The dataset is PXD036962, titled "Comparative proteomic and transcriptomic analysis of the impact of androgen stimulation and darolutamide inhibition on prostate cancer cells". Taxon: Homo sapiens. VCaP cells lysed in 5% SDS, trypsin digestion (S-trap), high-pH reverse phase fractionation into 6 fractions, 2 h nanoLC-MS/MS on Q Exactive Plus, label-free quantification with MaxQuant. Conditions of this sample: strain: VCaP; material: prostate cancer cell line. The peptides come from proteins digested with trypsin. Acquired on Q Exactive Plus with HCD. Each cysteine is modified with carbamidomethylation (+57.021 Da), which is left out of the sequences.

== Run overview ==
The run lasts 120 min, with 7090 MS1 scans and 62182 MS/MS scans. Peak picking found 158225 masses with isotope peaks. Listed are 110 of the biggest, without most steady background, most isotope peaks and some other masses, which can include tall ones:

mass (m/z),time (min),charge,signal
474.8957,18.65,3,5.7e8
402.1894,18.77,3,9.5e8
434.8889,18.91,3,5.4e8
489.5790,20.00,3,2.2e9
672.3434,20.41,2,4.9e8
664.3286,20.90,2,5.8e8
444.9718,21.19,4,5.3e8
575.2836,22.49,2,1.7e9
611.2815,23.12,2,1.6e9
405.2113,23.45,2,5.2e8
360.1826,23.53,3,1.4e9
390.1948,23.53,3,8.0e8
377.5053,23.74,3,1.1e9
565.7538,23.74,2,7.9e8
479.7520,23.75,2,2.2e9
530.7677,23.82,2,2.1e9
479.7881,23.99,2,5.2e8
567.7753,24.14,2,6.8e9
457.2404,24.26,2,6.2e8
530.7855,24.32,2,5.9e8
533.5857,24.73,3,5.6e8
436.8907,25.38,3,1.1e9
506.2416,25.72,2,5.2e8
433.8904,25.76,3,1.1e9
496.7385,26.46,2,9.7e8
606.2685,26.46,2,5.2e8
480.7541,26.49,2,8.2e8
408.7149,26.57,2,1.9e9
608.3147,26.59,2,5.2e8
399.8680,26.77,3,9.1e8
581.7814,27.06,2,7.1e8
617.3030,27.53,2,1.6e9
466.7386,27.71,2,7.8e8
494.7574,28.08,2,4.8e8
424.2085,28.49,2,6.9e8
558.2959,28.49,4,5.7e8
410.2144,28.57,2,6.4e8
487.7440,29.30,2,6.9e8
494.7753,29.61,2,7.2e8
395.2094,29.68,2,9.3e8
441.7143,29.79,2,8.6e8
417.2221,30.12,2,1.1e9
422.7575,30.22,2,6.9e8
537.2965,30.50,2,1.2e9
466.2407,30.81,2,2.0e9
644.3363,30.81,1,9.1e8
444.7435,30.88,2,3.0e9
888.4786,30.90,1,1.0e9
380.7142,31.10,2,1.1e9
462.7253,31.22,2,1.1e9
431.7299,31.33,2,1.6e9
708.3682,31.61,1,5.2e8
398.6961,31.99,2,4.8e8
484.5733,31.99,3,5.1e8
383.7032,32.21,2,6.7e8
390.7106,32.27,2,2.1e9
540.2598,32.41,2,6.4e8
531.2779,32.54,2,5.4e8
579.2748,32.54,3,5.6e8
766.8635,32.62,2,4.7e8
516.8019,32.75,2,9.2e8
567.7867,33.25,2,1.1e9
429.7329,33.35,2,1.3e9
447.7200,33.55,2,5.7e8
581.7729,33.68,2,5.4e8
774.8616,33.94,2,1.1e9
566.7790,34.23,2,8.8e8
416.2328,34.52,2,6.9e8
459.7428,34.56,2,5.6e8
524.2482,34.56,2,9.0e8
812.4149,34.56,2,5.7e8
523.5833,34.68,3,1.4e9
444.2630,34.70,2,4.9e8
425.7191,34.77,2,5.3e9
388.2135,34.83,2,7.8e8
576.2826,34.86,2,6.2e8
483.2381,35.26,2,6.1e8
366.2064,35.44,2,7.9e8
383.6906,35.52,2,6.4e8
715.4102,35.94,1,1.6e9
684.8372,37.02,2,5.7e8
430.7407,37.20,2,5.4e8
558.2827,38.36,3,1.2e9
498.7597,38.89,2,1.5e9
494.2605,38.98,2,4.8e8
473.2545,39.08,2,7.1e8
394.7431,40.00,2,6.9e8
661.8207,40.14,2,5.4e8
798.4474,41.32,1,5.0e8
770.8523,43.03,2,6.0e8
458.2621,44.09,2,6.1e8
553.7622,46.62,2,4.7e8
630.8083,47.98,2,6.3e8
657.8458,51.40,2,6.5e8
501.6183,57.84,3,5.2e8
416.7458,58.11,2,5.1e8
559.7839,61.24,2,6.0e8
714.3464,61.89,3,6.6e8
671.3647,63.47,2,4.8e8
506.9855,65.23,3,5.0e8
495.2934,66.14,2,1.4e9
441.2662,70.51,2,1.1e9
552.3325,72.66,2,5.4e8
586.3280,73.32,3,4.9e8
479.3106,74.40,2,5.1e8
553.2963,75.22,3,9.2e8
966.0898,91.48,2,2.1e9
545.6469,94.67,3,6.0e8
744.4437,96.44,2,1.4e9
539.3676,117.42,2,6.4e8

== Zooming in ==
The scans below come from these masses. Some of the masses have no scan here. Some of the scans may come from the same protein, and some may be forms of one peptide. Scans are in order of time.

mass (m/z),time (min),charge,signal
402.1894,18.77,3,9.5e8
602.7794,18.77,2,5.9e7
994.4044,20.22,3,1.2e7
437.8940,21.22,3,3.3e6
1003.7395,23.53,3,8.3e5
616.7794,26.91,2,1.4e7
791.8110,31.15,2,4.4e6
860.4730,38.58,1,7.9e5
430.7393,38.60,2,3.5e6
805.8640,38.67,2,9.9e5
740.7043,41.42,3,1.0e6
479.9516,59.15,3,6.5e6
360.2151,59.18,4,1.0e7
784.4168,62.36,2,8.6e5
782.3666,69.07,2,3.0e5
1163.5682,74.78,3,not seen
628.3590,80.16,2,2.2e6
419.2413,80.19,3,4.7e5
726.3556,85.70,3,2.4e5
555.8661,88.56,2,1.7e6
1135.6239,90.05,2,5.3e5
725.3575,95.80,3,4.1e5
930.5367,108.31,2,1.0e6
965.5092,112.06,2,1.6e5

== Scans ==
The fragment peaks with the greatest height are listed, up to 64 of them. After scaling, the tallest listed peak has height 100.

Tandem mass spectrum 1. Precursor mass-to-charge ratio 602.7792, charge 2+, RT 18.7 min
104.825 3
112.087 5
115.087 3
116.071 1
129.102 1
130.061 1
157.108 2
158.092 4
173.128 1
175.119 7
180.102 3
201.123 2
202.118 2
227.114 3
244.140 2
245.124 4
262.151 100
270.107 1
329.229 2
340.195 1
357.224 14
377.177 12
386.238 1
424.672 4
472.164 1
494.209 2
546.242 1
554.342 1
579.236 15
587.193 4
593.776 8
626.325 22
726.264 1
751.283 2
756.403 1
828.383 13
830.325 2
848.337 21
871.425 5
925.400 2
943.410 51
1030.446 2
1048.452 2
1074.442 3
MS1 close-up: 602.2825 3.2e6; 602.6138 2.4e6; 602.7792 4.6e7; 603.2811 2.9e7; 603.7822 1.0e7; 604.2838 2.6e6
Peak identities: imm R-NH3 112.09, y1-H2O+ 157.11, y1-NH3+ 158.09, a2+ 173.13, y1+ 175.12, b2+ 201.12, y2-H2O+ 244.14, y2-NH3+ 245.12, y2+ 262.15, int. PGD 270.11, a3+ 329.23, b3-NH3+ 340.20, b3+ 357.22, y3+ 377.18, y8++ 424.67, int. PGDSD 472.16, y9-NH3++ 494.21, y10++ 546.24, y5+ 579.24, int. PGDSDD 587.19, precursor-H2O++ 593.78, b6+ 626.33, y7+ 751.28, b8+ 828.38, y8-H2O+ 830.33, y8+ 848.34, b9-H2O+ 925.40, b9+ 943.41, b10+ 1030.45, y10-NH3+ 1074.44
Ranked matches:
  ISRPGDSDDSR (prob. 99%)
Protein: Heterogeneous nuclear ribonucleoprotein L (HNRNPL, P14866)

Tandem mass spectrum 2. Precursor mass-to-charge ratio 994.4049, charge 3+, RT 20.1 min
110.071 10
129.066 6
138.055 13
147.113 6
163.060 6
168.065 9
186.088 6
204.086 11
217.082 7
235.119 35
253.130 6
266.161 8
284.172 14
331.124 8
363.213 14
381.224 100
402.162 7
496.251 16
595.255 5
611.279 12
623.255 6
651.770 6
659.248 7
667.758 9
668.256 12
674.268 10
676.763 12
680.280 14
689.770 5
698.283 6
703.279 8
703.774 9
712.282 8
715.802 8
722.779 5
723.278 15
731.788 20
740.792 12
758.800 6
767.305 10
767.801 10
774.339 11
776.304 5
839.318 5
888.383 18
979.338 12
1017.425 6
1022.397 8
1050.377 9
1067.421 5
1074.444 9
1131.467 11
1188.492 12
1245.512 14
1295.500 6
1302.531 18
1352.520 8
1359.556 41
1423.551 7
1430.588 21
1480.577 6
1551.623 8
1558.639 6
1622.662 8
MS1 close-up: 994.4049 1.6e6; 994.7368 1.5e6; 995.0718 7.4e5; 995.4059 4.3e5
Peak identities: imm H 110.07, int. AG 129.07, y1+ 147.11, int. NA 186.09, b2+ 217.08, int. PH 235.12, y2-H2O+ 266.16, y2+ 284.17, b3+ 331.12, y3-H2O+ 363.21, y3+ 381.22, b4+ 402.16, y4+ 496.25, y5+ 611.28, y12++ 623.26, y13++ 651.77, b17-H2O++ 667.76, b17-NH3++ 668.26, b17++ 676.76, y14++ 680.28, b18-H2O++ 703.28, b18-NH3++ 703.77, b18++ 712.28, y15++ 715.80, b19-H2O++ 731.79, b19++ 740.79, b20-H2O++ 767.31, b20-NH3++ 767.80, y6+ 774.34, b20++ 776.30, y7+ 888.38, y8+ 1017.43, b12-NH3+ 1050.38, b12+ 1067.42, y9+ 1074.44, y10+ 1131.47, y11+ 1188.49, y12+ 1245.51, b16+ 1295.50, y13+ 1302.53, b17+ 1352.52, y14+ 1359.56, b18+ 1423.55, y15+ 1430.59, b19+ 1480.58, b20+ 1551.62, y17+ 1558.64, b21+ 1622.66
Ranked matches:
  TDNAGDQHGGGGGGGGGAGAAGGGGGGENYDDPHK (prob. 99%)
Protein: Heterogeneous nuclear ribonucleoprotein L (HNRNPL, P14866)

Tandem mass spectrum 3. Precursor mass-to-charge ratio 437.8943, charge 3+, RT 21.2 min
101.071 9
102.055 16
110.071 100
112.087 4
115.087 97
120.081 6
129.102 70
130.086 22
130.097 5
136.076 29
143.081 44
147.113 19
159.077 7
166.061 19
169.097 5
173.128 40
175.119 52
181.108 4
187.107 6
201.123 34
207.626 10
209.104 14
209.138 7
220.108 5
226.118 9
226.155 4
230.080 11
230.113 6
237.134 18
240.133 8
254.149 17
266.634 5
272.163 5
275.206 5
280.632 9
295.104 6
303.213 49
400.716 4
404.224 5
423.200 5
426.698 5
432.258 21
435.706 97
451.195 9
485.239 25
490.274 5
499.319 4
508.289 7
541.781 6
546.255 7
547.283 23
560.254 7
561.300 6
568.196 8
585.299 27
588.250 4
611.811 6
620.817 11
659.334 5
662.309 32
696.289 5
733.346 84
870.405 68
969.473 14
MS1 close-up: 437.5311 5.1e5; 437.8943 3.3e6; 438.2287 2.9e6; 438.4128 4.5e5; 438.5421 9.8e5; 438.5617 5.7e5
Peak identities: imm E 102.06, imm H 110.07, imm R-NH3 112.09, a2+ 115.09, b2+ 143.08, int. AS 159.08, int. SL-CO 173.13, y1+ 175.12, int. HA-CO 181.11, int. SL 201.12, y3-H2O++ 207.63, int. HA 209.10, int. VH-CO 209.14, b3+ 230.11, int. VH 237.13, int. ASL-H2O 254.15, int. ASL 272.16, y2+ 303.21, int. VHAD 423.20, y7-H2O++ 426.70, y3+ 432.26, y7++ 435.71, y8++ 485.24, y9++ 541.78, y4+ 547.28, y10++ 585.30, y11-H2O++ 611.81, y11++ 620.82, y5+ 662.31, y6+ 733.35, y7+ 870.41, y8+ 969.47
Ranked matches:
  AASLVHADDEKR (prob. 99%)
Protein: Transcription cofactor vestigial-like protein 4 (VGLL4, Q14135)

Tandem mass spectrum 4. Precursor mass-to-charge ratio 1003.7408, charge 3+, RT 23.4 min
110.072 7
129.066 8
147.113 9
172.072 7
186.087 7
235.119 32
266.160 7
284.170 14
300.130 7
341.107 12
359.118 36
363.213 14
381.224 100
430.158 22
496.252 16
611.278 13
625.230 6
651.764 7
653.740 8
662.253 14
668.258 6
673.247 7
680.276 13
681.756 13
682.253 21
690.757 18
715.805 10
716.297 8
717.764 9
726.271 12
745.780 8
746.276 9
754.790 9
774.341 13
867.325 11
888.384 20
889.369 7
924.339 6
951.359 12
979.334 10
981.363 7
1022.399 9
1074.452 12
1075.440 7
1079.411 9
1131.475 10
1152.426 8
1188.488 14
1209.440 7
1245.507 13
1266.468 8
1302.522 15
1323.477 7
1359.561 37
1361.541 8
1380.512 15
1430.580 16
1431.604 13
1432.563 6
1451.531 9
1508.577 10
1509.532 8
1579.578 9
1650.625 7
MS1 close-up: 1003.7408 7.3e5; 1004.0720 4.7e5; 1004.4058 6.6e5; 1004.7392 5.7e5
Against scan 2, this peptide measures about 28.01 Da heavier. The peaks in common include scan 2's y11+, y12+, y13+, y13++, y14+, y14++, y15+ and y15++. Shifted by that mass, divided by the ion's charge: scan 2's b17+ to 1380.51, b17++ to 690.76, b18+ to 1451.53, b18++ to 726.27, b19+ to 1508.58.
Peak identities: imm H 110.07, int. AG 129.07, y1+ 147.11, int. GGG 172.07, int. NA 186.09, int. PH 235.12, y2-H2O+ 266.16, y2+ 284.17, b3-H2O+ 341.11, b3+ 359.12, y3-H2O+ 363.21, y3+ 381.22, b4+ 430.16, y4+ 496.25, y5+ 611.28, b15-NH3++ 625.23, y13++ 651.76, b16-NH3++ 653.74, b16++ 662.25, y14++ 680.28, b17-H2O++ 681.76, b17-NH3++ 682.25, b17++ 690.76, y15++ 715.81, b18-NH3++ 717.76, b18++ 726.27, b19-H2O++ 745.78, b19-NH3++ 746.28, b19++ 754.79, y6+ 774.34, b8+ 867.33, y7+ 888.38, b9+ 924.34, b10+ 981.36, y9+ 1074.45, y10+ 1131.48, b13+ 1152.43, y11+ 1188.49, b14+ 1209.44, y12+ 1245.51, b15+ 1266.47, y13+ 1302.52, b16+ 1323.48, y14+ 1359.56, b17+ 1380.51, y15+ 1430.58, y34-H2O++ 1431.60, b18+ 1451.53, b19+ 1508.58, b21+ 1650.63
Ranked matches:
  (fo)-TDNAGDQHGGGGGGGGGAGAAGGGGGGENYDDPHK (prob. 90%)
Protein: Heterogeneous nuclear ribonucleoprotein L (HNRNPL, P14866)

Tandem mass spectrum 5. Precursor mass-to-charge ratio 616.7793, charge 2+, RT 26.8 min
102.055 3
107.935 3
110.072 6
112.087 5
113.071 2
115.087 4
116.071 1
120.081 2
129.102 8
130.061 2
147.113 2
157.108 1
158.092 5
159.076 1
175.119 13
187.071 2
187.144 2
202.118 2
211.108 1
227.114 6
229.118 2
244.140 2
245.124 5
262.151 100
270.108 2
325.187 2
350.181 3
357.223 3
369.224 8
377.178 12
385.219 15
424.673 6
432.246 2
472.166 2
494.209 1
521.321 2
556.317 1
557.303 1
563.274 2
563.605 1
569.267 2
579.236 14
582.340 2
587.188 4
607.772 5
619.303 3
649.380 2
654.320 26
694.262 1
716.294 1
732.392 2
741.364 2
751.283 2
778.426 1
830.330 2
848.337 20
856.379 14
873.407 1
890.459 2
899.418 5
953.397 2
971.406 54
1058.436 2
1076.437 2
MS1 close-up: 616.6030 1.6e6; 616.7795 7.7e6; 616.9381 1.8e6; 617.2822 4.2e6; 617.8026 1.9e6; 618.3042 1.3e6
Compared with scan 1, the neutral mass is about 28.00 Da heavier. Shared peaks include that scan's y1+, y2+, y3+, y5+, y7+, y8+ and y8++. Moved by the same mass: that scan's b2+ to 229.12, b3+ to 385.22, b6+ to 654.32, b8+ to 856.38, b9+ to 971.41.
Peak identities: imm R-NH3 112.09, y1-H2O+ 157.11, y1-NH3+ 158.09, y1+ 175.12, b2-H2O+ 211.11, b2+ 229.12, y2-H2O+ 244.14, y2-NH3+ 245.12, y2+ 262.15, int. PGD 270.11, a3+ 357.22, y3+ 377.18, b3+ 385.22, y8++ 424.67, int. PGDSD 472.17, y9-NH3++ 494.21, y5+ 579.24, precursor-H2O++ 607.77, b6+ 654.32, y6+ 694.26, y7+ 751.28, y8-H2O+ 830.33, y8+ 848.34, b8+ 856.38, b9-H2O+ 953.40, b9+ 971.41, b10+ 1058.44
Ranked matches:
  (fo)-ISRPGDSDDSR (prob. 85%)
Protein: Heterogeneous nuclear ribonucleoprotein L (HNRNPL, P14866)

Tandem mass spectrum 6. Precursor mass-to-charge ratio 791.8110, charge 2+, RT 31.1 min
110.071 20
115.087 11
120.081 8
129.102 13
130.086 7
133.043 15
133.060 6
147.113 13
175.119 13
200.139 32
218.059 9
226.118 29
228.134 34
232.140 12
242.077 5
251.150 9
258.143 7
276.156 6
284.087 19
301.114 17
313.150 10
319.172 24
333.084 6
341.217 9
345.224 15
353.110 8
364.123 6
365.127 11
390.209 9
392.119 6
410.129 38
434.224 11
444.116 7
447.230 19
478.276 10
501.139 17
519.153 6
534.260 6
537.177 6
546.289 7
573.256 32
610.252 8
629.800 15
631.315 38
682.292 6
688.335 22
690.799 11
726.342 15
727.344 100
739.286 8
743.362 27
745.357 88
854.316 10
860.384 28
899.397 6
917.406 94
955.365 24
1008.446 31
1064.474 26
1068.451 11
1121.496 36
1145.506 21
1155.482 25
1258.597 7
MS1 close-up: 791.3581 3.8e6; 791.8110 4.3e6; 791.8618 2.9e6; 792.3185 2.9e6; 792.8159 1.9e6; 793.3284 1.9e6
Peak identities: imm F 120.08, imm C(cam) 133.04, y1+ 175.12, int. CG 218.06, y2+ 232.14, b3-H2O+ 284.09, int. PSGA 313.15, y3+ 319.17, int. GDC 333.08, int. CGF 365.13, y4+ 390.21, b4-H2O+ 444.12, y5+ 447.23, b5-H2O+ 501.14, b5+ 519.15, y6+ 534.26, y7+ 631.32, y8+ 688.34, y9-H2O+ 727.34, y9+ 745.36, y10+ 860.38, y11-H2O+ 899.40, y11+ 917.41, y12+ 1064.47, y13+ 1121.50
Ranked matches:
  EGDCGFGDGGPSGASGR (prob. 99%)
Protein: Carboxypeptidase D (CPD, O75976)

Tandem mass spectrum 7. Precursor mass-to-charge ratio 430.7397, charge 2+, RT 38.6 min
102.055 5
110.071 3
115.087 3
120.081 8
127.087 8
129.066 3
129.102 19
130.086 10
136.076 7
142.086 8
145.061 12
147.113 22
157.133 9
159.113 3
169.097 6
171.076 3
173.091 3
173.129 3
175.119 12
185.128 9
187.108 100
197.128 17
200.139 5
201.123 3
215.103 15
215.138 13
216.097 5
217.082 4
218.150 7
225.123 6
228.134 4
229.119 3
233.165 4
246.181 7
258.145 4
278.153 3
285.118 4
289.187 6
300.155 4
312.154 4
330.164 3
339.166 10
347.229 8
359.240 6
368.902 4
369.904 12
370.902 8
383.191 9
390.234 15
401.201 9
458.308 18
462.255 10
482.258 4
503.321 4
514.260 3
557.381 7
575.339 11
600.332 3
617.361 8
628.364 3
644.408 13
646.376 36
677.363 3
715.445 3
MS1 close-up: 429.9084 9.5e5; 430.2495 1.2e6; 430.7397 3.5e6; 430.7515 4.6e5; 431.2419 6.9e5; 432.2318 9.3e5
Peak identities: y1-H2O+ 129.10, y1-NH3+ 130.09, y1+ 147.11, a2+ 187.11, b2+ 215.10, y2+ 246.18, a3+ 258.15, int. AID 300.16, int. IDT-H2O 312.15, int. IDT 330.16, y3+ 347.23, int. AIDT 401.20, y4+ 462.26, y5+ 575.34, y6-H2O+ 628.36, y6+ 646.38
Ranked matches:
  DVAIDTVK (prob. 99%)
Protein: Synaptojanin-2 (SYNJ2, O15056)
Probably mixed in: SGASVVAIR, 2+, precursor 430.25. Ions: b2+ 145.06, y1+ 175.12, b3+ 216.10, y3+ 359.24, y4+ 458.31, y6+ 644.41, y7+ 715.45

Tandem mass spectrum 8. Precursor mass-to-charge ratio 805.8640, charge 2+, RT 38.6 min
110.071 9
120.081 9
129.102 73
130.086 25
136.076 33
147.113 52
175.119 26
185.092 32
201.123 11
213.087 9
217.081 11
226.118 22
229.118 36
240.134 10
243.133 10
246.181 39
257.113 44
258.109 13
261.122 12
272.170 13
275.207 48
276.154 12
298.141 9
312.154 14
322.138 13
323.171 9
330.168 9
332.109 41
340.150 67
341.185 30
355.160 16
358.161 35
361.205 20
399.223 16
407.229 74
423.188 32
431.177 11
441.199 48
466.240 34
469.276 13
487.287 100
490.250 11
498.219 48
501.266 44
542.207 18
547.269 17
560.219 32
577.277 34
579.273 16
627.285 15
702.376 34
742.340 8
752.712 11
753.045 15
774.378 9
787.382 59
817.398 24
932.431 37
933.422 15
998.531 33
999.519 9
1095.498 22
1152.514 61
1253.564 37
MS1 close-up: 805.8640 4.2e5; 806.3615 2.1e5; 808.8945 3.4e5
Peak identities: y1-H2O+ 129.10, y1-NH3+ 130.09, imm Y 136.08, y1+ 147.11, int. PD-CO 185.09, int. PD 213.09, int. QP 226.12, a2+ 229.12, b2+ 257.11, y2+ 275.21, int. TGY 322.14, a3+ 330.17, b3-H2O+ 340.15, b3+ 358.16, int. TTGY 423.19, b4-H2O+ 441.20, y4-H2O+ 469.28, y4+ 487.29, b5-H2O+ 498.22, y11++ 627.29, y6+ 702.38, y7+ 817.40, y8+ 932.43, y9+ 1095.50, y10+ 1152.51, y11+ 1253.56
Ranked matches:
  (fo)-DLTTGYDDSQPDKK (prob. 90%)
Protein: Phosphopentomutase (PGM2, Q96G03)

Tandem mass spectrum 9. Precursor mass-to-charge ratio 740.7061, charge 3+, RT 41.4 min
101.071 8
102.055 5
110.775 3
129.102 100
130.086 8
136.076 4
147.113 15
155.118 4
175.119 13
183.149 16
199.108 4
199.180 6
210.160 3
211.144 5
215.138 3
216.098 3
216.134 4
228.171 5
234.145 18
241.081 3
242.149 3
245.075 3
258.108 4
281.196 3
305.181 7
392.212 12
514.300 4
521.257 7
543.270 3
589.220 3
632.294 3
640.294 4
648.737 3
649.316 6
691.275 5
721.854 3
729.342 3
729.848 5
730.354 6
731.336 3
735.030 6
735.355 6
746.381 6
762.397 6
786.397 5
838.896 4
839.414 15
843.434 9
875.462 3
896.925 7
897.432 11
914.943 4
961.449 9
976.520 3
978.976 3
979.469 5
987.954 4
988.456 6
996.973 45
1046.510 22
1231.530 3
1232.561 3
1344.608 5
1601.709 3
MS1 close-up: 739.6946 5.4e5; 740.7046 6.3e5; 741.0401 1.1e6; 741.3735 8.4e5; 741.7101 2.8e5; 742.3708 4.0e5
Peak identities: imm Q 101.07, imm E 102.06, y1-H2O+ 129.10, y1-NH3+ 130.09, y1+ 147.11, b2-H2O+ 210.16, b2-NH3+ 211.14, int. TL 215.14, y2-H2O+ 216.13, b2+ 228.17, y2+ 234.15, int. LQ 242.15, int. ED 245.08, int. QE 258.11, b3-H2O+ 281.20, y3+ 305.18, y4+ 392.21, y5+ 521.26, b5+ 543.27, y6-NH3+ 632.29, y6+ 649.32, b7+ 729.34, b13++ 729.85, b13++ 13C 730.35, precursor-NH3+++ 735.03, y13++ 746.38, y7+ 762.40, b14++ 786.40, y15++ 839.41, y16++ 896.93, y16++ 13C 897.43, b16++ 914.94, y17++ 961.45, y9+ 976.52, y18-H2O++ 987.95, y18-NH3++ 988.46, y18++ 996.97, y19++ 1046.51
Ranked matches:
  KVAEDGETREETLLQESASK (prob. 99%)
Protein: Protein bicaudal D homolog 1 (BICD1, Q96G01)

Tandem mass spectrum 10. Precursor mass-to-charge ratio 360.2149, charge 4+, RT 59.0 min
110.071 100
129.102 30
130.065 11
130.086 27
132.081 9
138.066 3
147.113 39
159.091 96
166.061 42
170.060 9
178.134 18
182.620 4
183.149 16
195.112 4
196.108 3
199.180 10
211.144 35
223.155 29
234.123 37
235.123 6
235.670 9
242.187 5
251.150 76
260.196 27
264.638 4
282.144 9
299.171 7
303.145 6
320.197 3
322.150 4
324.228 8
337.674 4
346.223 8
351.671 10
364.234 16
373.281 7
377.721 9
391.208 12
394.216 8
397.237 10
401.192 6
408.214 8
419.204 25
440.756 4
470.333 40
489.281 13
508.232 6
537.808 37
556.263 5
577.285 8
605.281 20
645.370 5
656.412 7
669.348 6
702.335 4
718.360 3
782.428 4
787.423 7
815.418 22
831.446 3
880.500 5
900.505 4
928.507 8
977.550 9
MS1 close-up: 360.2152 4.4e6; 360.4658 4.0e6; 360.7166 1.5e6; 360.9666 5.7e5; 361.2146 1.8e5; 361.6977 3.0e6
Peak identities: imm H 110.07, y1-H2O+ 129.10, y1-NH3+ 130.09, y1+ 147.11, imm W 159.09, b3++ 182.62, int. PL-CO 183.15, int. PP 195.11, a2+ 199.18, int. PL 211.14, int. LH-CO 223.16, y4++ 235.67, y2-H2O+ 242.19, int. LH 251.15, y2+ 260.20, int. PPS 282.14, y5-NH3++ 320.20, int. PSH 322.15, int. PLI 324.23, b3-H2O+ 346.22, b3+ 364.23, y3+ 373.28, y6++ 397.24, int. HPPS 419.20, y7++ 440.76, y4+ 470.33, y8++ 489.28, int. PSHW 508.23, y9++ 537.81, int. PPSHW 605.28, b6+ 645.37, y5+ 656.41, int. PPSHWP 702.34, b7+ 782.43, y7+ 880.50, y8+ 977.55
Ranked matches:
  LLHPPSHWPLIK (prob. 95%)
Protein: Catenin beta-1 (CTNNB1, P35222)

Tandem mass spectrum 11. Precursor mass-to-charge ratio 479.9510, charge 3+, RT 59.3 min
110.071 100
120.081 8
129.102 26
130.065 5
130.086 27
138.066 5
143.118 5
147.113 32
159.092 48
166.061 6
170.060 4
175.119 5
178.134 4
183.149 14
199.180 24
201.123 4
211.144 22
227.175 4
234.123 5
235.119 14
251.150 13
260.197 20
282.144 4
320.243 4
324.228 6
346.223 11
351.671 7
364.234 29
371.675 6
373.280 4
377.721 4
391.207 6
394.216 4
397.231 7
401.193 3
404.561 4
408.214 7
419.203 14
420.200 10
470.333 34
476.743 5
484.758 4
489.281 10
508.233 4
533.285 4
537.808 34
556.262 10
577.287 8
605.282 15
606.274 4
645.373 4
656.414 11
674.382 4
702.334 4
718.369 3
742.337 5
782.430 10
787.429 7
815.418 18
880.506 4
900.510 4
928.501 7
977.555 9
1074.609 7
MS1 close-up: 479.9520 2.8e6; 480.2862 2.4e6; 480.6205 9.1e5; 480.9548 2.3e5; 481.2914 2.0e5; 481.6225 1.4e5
The same neutral mass as scan 10, at another charge and at about the same time. Shared peaks include scan 10's y2+, y3+, y4+, y5+, y7+, y8+, y8++ and y9++.
Peak identities: imm H 110.07, y1-H2O+ 129.10, y1-NH3+ 130.09, y1+ 147.11, imm W 159.09, int. PL-CO 183.15, a2+ 199.18, int. PL 211.14, b2+ 227.18, int. HP 235.12, int. LH 251.15, y2+ 260.20, int. PPS 282.14, int. PLI 324.23, b3-H2O+ 346.22, b3+ 364.23, y3+ 373.28, y10+++ 404.56, int. HPPS 419.20, y4+ 470.33, b8++ 484.76, y8++ 489.28, int. PSHW 508.23, b9++ 533.29, y9++ 537.81, int. PPSHW 605.28, b6+ 645.37, y5+ 656.41, int. PPSHWP 702.33, int. PSHWPL 718.37, b7+ 782.43, y7+ 880.51, y8+ 977.56, y9+ 1074.61
Ranked matches:
  LLHPPSHWPLIK (prob. 99%)
Protein: Catenin beta-1 (CTNNB1, P35222)

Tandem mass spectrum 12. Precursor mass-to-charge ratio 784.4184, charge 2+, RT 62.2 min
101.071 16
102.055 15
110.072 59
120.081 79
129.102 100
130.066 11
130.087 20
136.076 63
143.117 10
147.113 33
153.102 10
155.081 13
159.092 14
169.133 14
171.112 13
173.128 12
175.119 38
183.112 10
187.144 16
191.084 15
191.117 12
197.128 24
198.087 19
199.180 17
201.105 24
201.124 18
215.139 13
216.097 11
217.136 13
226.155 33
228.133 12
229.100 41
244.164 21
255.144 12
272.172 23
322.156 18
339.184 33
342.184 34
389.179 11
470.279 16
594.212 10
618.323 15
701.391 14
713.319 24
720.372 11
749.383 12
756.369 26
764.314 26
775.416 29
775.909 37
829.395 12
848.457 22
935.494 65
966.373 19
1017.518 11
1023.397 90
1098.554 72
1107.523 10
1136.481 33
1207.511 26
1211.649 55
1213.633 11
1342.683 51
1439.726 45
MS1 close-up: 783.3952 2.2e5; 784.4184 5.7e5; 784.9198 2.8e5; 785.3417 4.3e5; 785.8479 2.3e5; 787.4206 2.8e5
Peak identities: imm Q 101.07, imm F 120.08, imm Y 136.08, int. SL-CO 173.13, y1+ 175.12, int. SL-H2O 183.11, int. PM-CO 201.11, int. SL 201.12, b2+ 226.16, int. PM 229.10, y2-NH3+ 255.14, y2+ 272.17, b3-H2O+ 339.18, int. PML 342.18, b4+ 470.28, y6+ 701.39, b6+ 720.37, precursor-H2O++ 775.42, precursor-NH3++ 775.91, y7+ 848.46, y8+ 935.49, y9+ 1098.55, y10+ 1211.65, y11+ 1342.68, y12+ 1439.73
Ranked matches:
  KPMLYSFQTSLPR (prob. 99%)
Protein: Carnitine O-palmitoyltransferase 1, liver isoform (CPT1A, P50416)

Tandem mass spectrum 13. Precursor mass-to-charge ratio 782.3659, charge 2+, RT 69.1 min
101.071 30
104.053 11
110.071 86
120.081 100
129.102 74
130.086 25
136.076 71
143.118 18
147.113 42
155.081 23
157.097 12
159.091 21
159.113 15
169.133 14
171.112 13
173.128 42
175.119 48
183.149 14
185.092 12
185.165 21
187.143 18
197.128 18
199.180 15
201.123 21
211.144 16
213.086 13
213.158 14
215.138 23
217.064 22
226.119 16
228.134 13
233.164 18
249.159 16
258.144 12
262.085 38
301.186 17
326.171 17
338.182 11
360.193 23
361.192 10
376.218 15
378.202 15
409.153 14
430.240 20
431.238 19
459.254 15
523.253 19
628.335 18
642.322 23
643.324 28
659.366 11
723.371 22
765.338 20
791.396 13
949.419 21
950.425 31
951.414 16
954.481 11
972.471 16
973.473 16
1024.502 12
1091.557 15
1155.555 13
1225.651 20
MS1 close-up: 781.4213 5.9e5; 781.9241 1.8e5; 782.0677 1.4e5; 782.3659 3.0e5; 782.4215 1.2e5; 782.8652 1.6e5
Peak identities: imm Q 101.07, imm M 104.05, imm F 120.08, y1-H2O+ 129.10, y1-NH3+ 130.09, y1+ 147.11, y2-NH3+ 258.14, b2+ 262.09, y3+ 376.22, b3+ 409.15, y4-CH4SO+ 459.25, y4+ 523.25, y6-CH4SO+ 659.37, y6+ 723.37, y10+ 1155.56
Ranked matches:
  M(ox)NFGDFLTVM(ox)TQK (prob. 99%)
Protein: Centrin-2 (CETN2, P41208)

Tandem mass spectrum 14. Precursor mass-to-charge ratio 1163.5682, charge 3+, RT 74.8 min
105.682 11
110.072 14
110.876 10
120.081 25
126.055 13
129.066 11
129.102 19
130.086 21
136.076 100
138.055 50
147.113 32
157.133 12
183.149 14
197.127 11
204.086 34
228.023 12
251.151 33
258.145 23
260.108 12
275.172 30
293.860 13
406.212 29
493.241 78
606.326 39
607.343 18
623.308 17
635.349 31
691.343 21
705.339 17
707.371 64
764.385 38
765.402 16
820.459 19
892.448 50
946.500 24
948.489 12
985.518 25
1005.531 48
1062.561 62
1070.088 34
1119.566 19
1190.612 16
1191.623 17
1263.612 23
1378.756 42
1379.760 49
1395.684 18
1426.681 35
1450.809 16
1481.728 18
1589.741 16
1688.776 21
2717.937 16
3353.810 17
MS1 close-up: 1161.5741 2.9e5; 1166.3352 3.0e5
Peak identities: imm H 110.07, imm F 120.08, y1-H2O+ 129.10, y1-NH3+ 130.09, imm Y 136.08, y1+ 147.11, b2+ 251.15, y2-NH3+ 258.15, y2+ 275.17, y3+ 406.21, y4+ 493.24, y5+ 606.33, b12-H2O++ 623.31, b6+ 635.35, b13-NH3++ 705.34, y6+ 707.37, b7+ 764.39, y7+ 820.46, b8+ 892.45, b9+ 1005.53, y10+ 1062.56, b10+ 1119.57, y11+ 1190.61, y11+ 13C 1191.62, b12+ 1263.61, b13+ 1426.68, y14+ 1481.73, b14+ 1589.74
Ranked matches:
  HLAEALEQLNSGYYVSGSSSGFQGGQITLSMQK via the M+1 peak (prob. 99%)
Protein: E3 ubiquitin-protein ligase BRE1B (RNF40, O75150)

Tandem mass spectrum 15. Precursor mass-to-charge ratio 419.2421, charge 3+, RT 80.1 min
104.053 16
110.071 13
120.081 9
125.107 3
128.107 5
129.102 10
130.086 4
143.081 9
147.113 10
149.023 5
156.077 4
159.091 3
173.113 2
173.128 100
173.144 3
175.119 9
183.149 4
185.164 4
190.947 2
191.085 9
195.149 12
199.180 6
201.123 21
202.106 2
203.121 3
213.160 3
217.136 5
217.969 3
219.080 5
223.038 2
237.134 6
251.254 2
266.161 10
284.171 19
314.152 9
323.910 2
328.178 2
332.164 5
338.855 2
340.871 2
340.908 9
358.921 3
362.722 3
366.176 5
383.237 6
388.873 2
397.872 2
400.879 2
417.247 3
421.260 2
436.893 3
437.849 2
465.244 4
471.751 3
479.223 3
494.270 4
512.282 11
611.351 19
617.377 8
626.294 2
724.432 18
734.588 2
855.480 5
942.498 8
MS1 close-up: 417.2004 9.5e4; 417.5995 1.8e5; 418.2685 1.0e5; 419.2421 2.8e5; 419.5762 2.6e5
Peak identities: imm M 104.05, imm H 110.07, y1-H2O+ 129.10, y1-NH3+ 130.09, y1+ 147.11, a2+ 173.13, int. LV-CO 185.16, int. SM-CO 191.09, b2+ 201.12, int. LV 213.16, int. SM 219.08, int. VH 237.13, y2-H2O+ 266.16, y2+ 284.17, int. LSM-H2O 314.15, int. LSM 332.16, y6++ 362.72, int. EVH 366.18, y3+ 383.24, int. VEVH 465.24, y8++ 471.75, y4-H2O+ 494.27, y4+ 512.28, y5+ 611.35, y6+ 724.43, y7+ 855.48, y8+ 942.50
Ranked matches:
  SLLSMLVEVHK (prob. 99%)
Protein: Carboxypeptidase D (CPD, O75976)

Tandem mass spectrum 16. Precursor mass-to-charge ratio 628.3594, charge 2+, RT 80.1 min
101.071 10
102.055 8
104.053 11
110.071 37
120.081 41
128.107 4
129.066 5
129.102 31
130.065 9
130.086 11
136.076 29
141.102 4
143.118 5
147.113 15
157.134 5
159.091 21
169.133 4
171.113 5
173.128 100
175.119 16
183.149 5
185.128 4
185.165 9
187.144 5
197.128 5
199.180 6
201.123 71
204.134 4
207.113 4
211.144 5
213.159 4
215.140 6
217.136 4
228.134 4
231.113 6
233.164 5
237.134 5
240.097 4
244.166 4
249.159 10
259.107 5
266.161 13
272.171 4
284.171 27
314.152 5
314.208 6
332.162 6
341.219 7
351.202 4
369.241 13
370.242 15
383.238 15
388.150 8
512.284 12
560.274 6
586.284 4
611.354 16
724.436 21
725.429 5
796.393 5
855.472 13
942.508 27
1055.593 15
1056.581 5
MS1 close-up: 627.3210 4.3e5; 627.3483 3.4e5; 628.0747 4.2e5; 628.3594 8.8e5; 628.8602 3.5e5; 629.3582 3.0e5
The same neutral mass as scan 15, at another charge and at about the same time. The peaks in common include scan 15's y1+, y2+, y3+, y4+, y5+, y6+, y7+ and y8+.
Peak identities: imm E 102.06, imm M 104.05, imm H 110.07, y1-H2O+ 129.10, y1-NH3+ 130.09, y1+ 147.11, a2+ 173.13, int. LV-CO 185.17, b2+ 201.12, int. LV 213.16, int. VH 237.13, y2-H2O+ 266.16, y2+ 284.17, int. LSM-H2O 314.15, b3+ 314.21, int. LSM 332.16, y3+ 383.24, y4+ 512.28, y5+ 611.35, y6+ 724.44, y7+ 855.47, y8+ 942.51, y9+ 1055.59
Ranked matches:
  SLLSMLVEVHK (prob. 99%)
Protein: Carboxypeptidase D (CPD, O75976)

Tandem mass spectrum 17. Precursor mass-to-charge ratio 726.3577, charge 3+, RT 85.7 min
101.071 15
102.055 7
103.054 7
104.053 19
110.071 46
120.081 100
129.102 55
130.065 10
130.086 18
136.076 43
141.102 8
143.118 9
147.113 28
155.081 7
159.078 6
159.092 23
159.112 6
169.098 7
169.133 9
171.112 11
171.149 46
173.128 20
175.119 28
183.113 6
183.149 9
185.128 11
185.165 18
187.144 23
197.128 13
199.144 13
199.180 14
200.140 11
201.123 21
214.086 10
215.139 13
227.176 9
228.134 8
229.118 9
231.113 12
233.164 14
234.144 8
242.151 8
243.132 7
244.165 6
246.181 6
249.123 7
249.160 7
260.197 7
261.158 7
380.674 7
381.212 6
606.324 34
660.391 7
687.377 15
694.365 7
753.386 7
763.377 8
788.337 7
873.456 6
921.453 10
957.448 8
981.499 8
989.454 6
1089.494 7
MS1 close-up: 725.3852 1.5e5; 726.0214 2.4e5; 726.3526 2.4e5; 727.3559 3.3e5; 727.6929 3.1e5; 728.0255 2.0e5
Peak identities: imm M 104.05, imm F 120.08, y1-H2O+ 129.10, y1-NH3+ 130.09, y1+ 147.11, imm W 159.09, a2+ 171.15, b2+ 199.14, y2+ 234.14, y3+ 381.21, y6+ 606.32, y7+ 753.39, y9+ 981.50, y17++ 989.45
Ranked matches:
  VVFM(ox)GDDTWKDLFPGAFSK via the M+1 peak (prob. 90%)
Protein: GPI ethanolamine phosphate transferase 3, catalytic subunit (PIGO, Q8TEQ8)

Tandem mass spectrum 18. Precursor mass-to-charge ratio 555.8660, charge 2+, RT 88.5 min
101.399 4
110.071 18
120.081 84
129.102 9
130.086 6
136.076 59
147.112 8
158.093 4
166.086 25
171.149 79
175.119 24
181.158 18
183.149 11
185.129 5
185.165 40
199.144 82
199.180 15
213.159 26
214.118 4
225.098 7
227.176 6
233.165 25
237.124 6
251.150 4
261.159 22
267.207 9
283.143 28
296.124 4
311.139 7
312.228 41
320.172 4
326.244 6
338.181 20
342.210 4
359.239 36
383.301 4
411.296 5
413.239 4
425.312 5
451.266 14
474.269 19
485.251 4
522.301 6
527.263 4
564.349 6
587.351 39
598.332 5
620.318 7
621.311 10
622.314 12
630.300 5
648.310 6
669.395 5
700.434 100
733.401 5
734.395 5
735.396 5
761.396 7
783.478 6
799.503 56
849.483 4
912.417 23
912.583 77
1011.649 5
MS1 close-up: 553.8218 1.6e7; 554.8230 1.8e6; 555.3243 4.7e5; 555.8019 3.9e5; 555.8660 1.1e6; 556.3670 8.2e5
Peak identities: y1-NH3+ 158.09, a2+ 171.15, y1+ 175.12, int. AL 185.13, int. VL-CO 185.17, b2+ 199.14, int. LI-CO 199.18, int. VL 213.16, int. LI 227.18, b3+ 312.23, int. LVL 326.24, y3-NH3+ 342.21, y3+ 359.24, a4+ 383.30, b4+ 411.30, int. LIDA 413.24, int. VLVL 425.31, y4+ 474.27, y5+ 587.35, y6+ 700.43, y7+ 799.50, y8+ 912.58, y9+ 1011.65
Ranked matches:
  VVLVLIDALR (prob. 90%)
  VVIVLIDALR (prob. 10%)
Protein: GPI ethanolamine phosphate transferase 3, catalytic subunit (PIGO, Q8TEQ8) (or a close relative)

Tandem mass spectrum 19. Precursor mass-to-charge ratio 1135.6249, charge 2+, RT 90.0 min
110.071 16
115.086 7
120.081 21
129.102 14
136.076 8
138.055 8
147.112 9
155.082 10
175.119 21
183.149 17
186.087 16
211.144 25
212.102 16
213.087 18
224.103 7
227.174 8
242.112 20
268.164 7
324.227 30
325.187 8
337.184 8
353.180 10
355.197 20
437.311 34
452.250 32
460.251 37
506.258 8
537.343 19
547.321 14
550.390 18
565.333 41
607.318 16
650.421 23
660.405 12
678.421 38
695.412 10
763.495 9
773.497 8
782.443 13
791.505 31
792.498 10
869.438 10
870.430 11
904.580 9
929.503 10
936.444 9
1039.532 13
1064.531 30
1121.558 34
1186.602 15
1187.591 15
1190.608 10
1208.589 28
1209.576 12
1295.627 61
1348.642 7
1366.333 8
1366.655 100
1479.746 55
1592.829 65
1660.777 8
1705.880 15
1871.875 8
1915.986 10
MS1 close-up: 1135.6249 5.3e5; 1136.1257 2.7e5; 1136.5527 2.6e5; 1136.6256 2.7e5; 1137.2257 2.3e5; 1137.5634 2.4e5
Peak identities: imm F 120.08, int. PG 155.08, y1+ 175.12, a2+ 183.15, b2+ 211.14, int. PGS-H2O 224.10, int. LI 227.17, int. PGS 242.11, b3+ 268.16, int. PLI 324.23, b4-H2O+ 337.18, b4+ 355.20, int. PLIL 437.31, b5+ 452.25, y4+ 460.25, a6+ 537.34, b6-H2O+ 547.32, b6+ 565.33, y5+ 607.32, a7+ 650.42, b7-H2O+ 660.41, b7+ 678.42, b8-H2O+ 773.50, b8+ 791.51, b9+ 904.58, y10+ 1064.53, y11+ 1121.56, y12+ 1208.59, y13+ 1295.63, y14-H2O+ 1348.64, y14+ 1366.66, y15+ 1479.75, y16+ 1592.83
Ranked matches:
  LPGSPLILIASSGPSSSVFPTSR (prob. 99%)
Protein: KAT8 regulatory NSL complex subunit 3 (KANSL3, Q9P2N6)

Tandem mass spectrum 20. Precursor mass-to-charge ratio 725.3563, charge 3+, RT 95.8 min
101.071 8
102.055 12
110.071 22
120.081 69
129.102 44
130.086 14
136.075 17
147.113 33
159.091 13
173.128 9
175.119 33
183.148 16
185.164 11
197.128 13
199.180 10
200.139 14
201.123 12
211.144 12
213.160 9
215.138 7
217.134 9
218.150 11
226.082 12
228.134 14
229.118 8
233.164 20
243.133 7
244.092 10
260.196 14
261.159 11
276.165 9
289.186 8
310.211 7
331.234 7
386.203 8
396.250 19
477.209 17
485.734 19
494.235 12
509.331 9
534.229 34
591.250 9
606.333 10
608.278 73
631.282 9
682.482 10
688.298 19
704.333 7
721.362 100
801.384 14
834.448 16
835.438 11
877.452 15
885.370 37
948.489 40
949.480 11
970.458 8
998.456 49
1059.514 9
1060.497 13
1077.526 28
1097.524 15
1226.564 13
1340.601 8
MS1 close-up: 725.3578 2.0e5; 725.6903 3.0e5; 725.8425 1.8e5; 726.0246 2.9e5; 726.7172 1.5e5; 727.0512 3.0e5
Peak identities: imm E 102.06, imm H 110.07, imm F 120.08, imm W 159.09, y1+ 175.12, int. LV-CO 185.16, int. NL-CO 200.14, int. VE-CO 201.12, int. LV 213.16, int. EN-H2O 226.08, int. NL 228.13, int. VE 229.12, a2+ 233.16, int. EN 244.09, b2+ 261.16, y2+ 276.17, y3-NH3+ 477.21, y3+ 494.24, y4-NH3+ 591.25, y4+ 608.28, y5-NH3+ 704.33, y5+ 721.36, y6+ 834.45, b7+ 885.37, y7+ 948.49, a8+ 970.46, b8+ 998.46, y8-H2O+ 1059.51, y8-NH3+ 1060.50, y8+ 1077.53, b9+ 1097.52, b10+ 1226.56, b11+ 1340.60
Ranked matches:
  IFEDHENLVENLLNW(diox)TR (prob. 90%)
Protein: Ras-associated and pleckstrin homology domains-containing protein 1 (RAPH1, Q70E73)

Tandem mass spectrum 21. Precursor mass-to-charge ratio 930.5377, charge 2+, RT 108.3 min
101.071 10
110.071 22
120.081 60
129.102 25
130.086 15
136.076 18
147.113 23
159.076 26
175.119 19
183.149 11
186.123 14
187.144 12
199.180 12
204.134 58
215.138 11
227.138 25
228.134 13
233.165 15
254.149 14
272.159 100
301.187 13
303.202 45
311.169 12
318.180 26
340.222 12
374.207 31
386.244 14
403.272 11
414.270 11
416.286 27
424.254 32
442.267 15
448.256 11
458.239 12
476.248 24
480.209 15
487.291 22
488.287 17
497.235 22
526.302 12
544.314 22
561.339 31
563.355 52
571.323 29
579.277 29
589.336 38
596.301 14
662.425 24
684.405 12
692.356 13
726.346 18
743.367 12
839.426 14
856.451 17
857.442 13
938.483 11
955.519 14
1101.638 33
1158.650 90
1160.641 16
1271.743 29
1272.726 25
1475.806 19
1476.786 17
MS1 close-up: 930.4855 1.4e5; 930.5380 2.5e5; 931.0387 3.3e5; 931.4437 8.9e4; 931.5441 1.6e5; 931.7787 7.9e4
Peak identities: imm F 120.08, y1-H2O+ 129.10, y1-NH3+ 130.09, y1+ 147.11, b2+ 159.08, y2-H2O+ 186.12, y2+ 204.13, int. NL 228.13, b3-H2O+ 254.15, b3+ 272.16, y3+ 303.20, int. LGF 318.18, a5+ 414.27, y4+ 416.29, b5-H2O+ 424.25, b5+ 442.27, a6+ 561.34, y5+ 563.36, b6-H2O+ 571.32, b6+ 589.34, y6+ 662.43, b7-H2O+ 684.41, y10+ 1101.64, y11+ 1158.65, y12+ 1271.74, y14+ 1475.81
Ranked matches:
  TGLLGFIGPDNLVFIVGK (prob. 99%)
Protein: Disco-interacting protein 2 homolog A (DIP2A, Q14689)

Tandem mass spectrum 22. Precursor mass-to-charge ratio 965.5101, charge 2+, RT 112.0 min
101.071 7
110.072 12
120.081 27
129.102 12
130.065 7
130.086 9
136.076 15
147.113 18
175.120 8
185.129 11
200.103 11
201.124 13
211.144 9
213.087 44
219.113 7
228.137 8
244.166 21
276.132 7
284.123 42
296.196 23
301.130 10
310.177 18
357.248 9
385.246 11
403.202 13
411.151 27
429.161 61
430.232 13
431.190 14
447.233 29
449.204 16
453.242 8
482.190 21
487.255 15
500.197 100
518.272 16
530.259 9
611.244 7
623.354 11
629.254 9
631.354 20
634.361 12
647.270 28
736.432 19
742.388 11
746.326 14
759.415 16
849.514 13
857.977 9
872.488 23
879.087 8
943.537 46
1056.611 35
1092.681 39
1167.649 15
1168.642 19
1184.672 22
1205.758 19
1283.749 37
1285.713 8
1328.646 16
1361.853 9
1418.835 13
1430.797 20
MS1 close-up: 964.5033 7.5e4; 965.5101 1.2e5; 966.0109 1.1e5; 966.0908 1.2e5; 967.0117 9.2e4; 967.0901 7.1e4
Peak identities: imm Q 101.07, imm H 110.07, imm F 120.08, y1-H2O+ 129.10, y1-NH3+ 130.09, imm Y 136.08, y1+ 147.11, int. LA 185.13, int. PD 213.09, int. AF 219.11, int. PDA 284.12, int. HY 301.13, y2+ 310.18, b4-H2O+ 411.15, b4+ 429.16, int. PDAF 431.19, y3+ 447.23, b5-H2O+ 482.19, b5+ 500.20, y4+ 518.27, int. PDAFV 530.26, b6-H2O+ 629.25, y5+ 631.35, b6+ 647.27, y6-NH3+ 742.39, b7+ 746.33, y6+ 759.42, y7+ 872.49, y8+ 943.54, y9+ 1056.61, y10-NH3+ 1167.65, y10+ 1184.67, y11+ 1283.75, y12+ 1430.80
Ranked matches:
  (fo)-TSPDAFVQLALQLAHYK (prob. 85%)
Protein: Carnitine O-palmitoyltransferase 1, liver isoform (CPT1A, P50416)

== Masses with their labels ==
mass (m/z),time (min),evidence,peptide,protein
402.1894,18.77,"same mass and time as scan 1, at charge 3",ISRPGDSDDSR,HNRNPL
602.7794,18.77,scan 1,ISRPGDSDDSR,HNRNPL
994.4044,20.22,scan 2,TDNAGDQHGGGGGGGGGAGAAGGGGGGENYDDPHK,HNRNPL
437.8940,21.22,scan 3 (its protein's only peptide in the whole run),AASLVHADDEKR,VGLL4 (rests on one peptide)
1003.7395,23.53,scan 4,(fo)-TDNAGDQHGGGGGGGGGAGAAGGGGGGENYDDPHK,HNRNPL
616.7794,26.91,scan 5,(fo)-ISRPGDSDDSR,HNRNPL
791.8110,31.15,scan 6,EGDCGFGDGGPSGASGR,CPD
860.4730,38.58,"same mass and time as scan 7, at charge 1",DVAIDTVK,SYNJ2
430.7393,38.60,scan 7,DVAIDTVK,SYNJ2
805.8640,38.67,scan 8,(fo)-DLTTGYDDSQPDKK,PGM2
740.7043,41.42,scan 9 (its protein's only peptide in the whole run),KVAEDGETREETLLQESASK,BICD1 (rests on one peptide)
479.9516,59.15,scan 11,LLHPPSHWPLIK,CTNNB1
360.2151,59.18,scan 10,LLHPPSHWPLIK,CTNNB1
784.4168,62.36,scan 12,KPMLYSFQTSLPR,CPT1A
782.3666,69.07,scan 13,M(ox)NFGDFLTVM(ox)TQK,CETN2
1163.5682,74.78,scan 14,HLAEALEQLNSGYYVSGSSSGFQGGQITLSMQK via the M+1 peak,RNF40
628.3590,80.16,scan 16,SLLSMLVEVHK,CPD
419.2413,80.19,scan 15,SLLSMLVEVHK,CPD
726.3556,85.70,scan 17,VVFM(ox)GDDTWKDLFPGAFSK via the M+1 peak,PIGO
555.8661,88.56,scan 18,VVLVLIDALR,PIGO (or a close relative)
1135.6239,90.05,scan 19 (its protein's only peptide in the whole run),LPGSPLILIASSGPSSSVFPTSR,KANSL3 (rests on one peptide)
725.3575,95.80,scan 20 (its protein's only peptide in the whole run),IFEDHENLVENLLNW(diox)TR,RAPH1 (rests on one peptide)
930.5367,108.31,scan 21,TGLLGFIGPDNLVFIVGK,DIP2A
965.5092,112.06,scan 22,(fo)-TSPDAFVQLALQLAHYK,CPT1A

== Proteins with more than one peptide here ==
- Scans 1, 2, 4 and 5: 2 peptides of Heterogeneous nuclear ribonucleoprotein L (HNRNPL, P14866). These scans cover residues 63-97 and 179-189 of its 589 residues.
- Scans 6, 15 and 16: 2 peptides of Carboxypeptidase D (CPD, O75976). These scans cover residues 192-208 and 1203-1213 of its 1380 residues.
- Scans 12 and 22: 2 peptides of Carnitine O-palmitoyltransferase 1, liver isoform (CPT1A, P50416). These scans cover residues 161-173 and 564-580 of its 773 residues.
- Scans 17 and 18: 2 peptides of GPI ethanolamine phosphate transferase 3, catalytic subunit (PIGO, Q8TEQ8). These scans cover residues 70-79 and 174-192 of its 1089 residues. 1 of the peptides could also come from a close relative.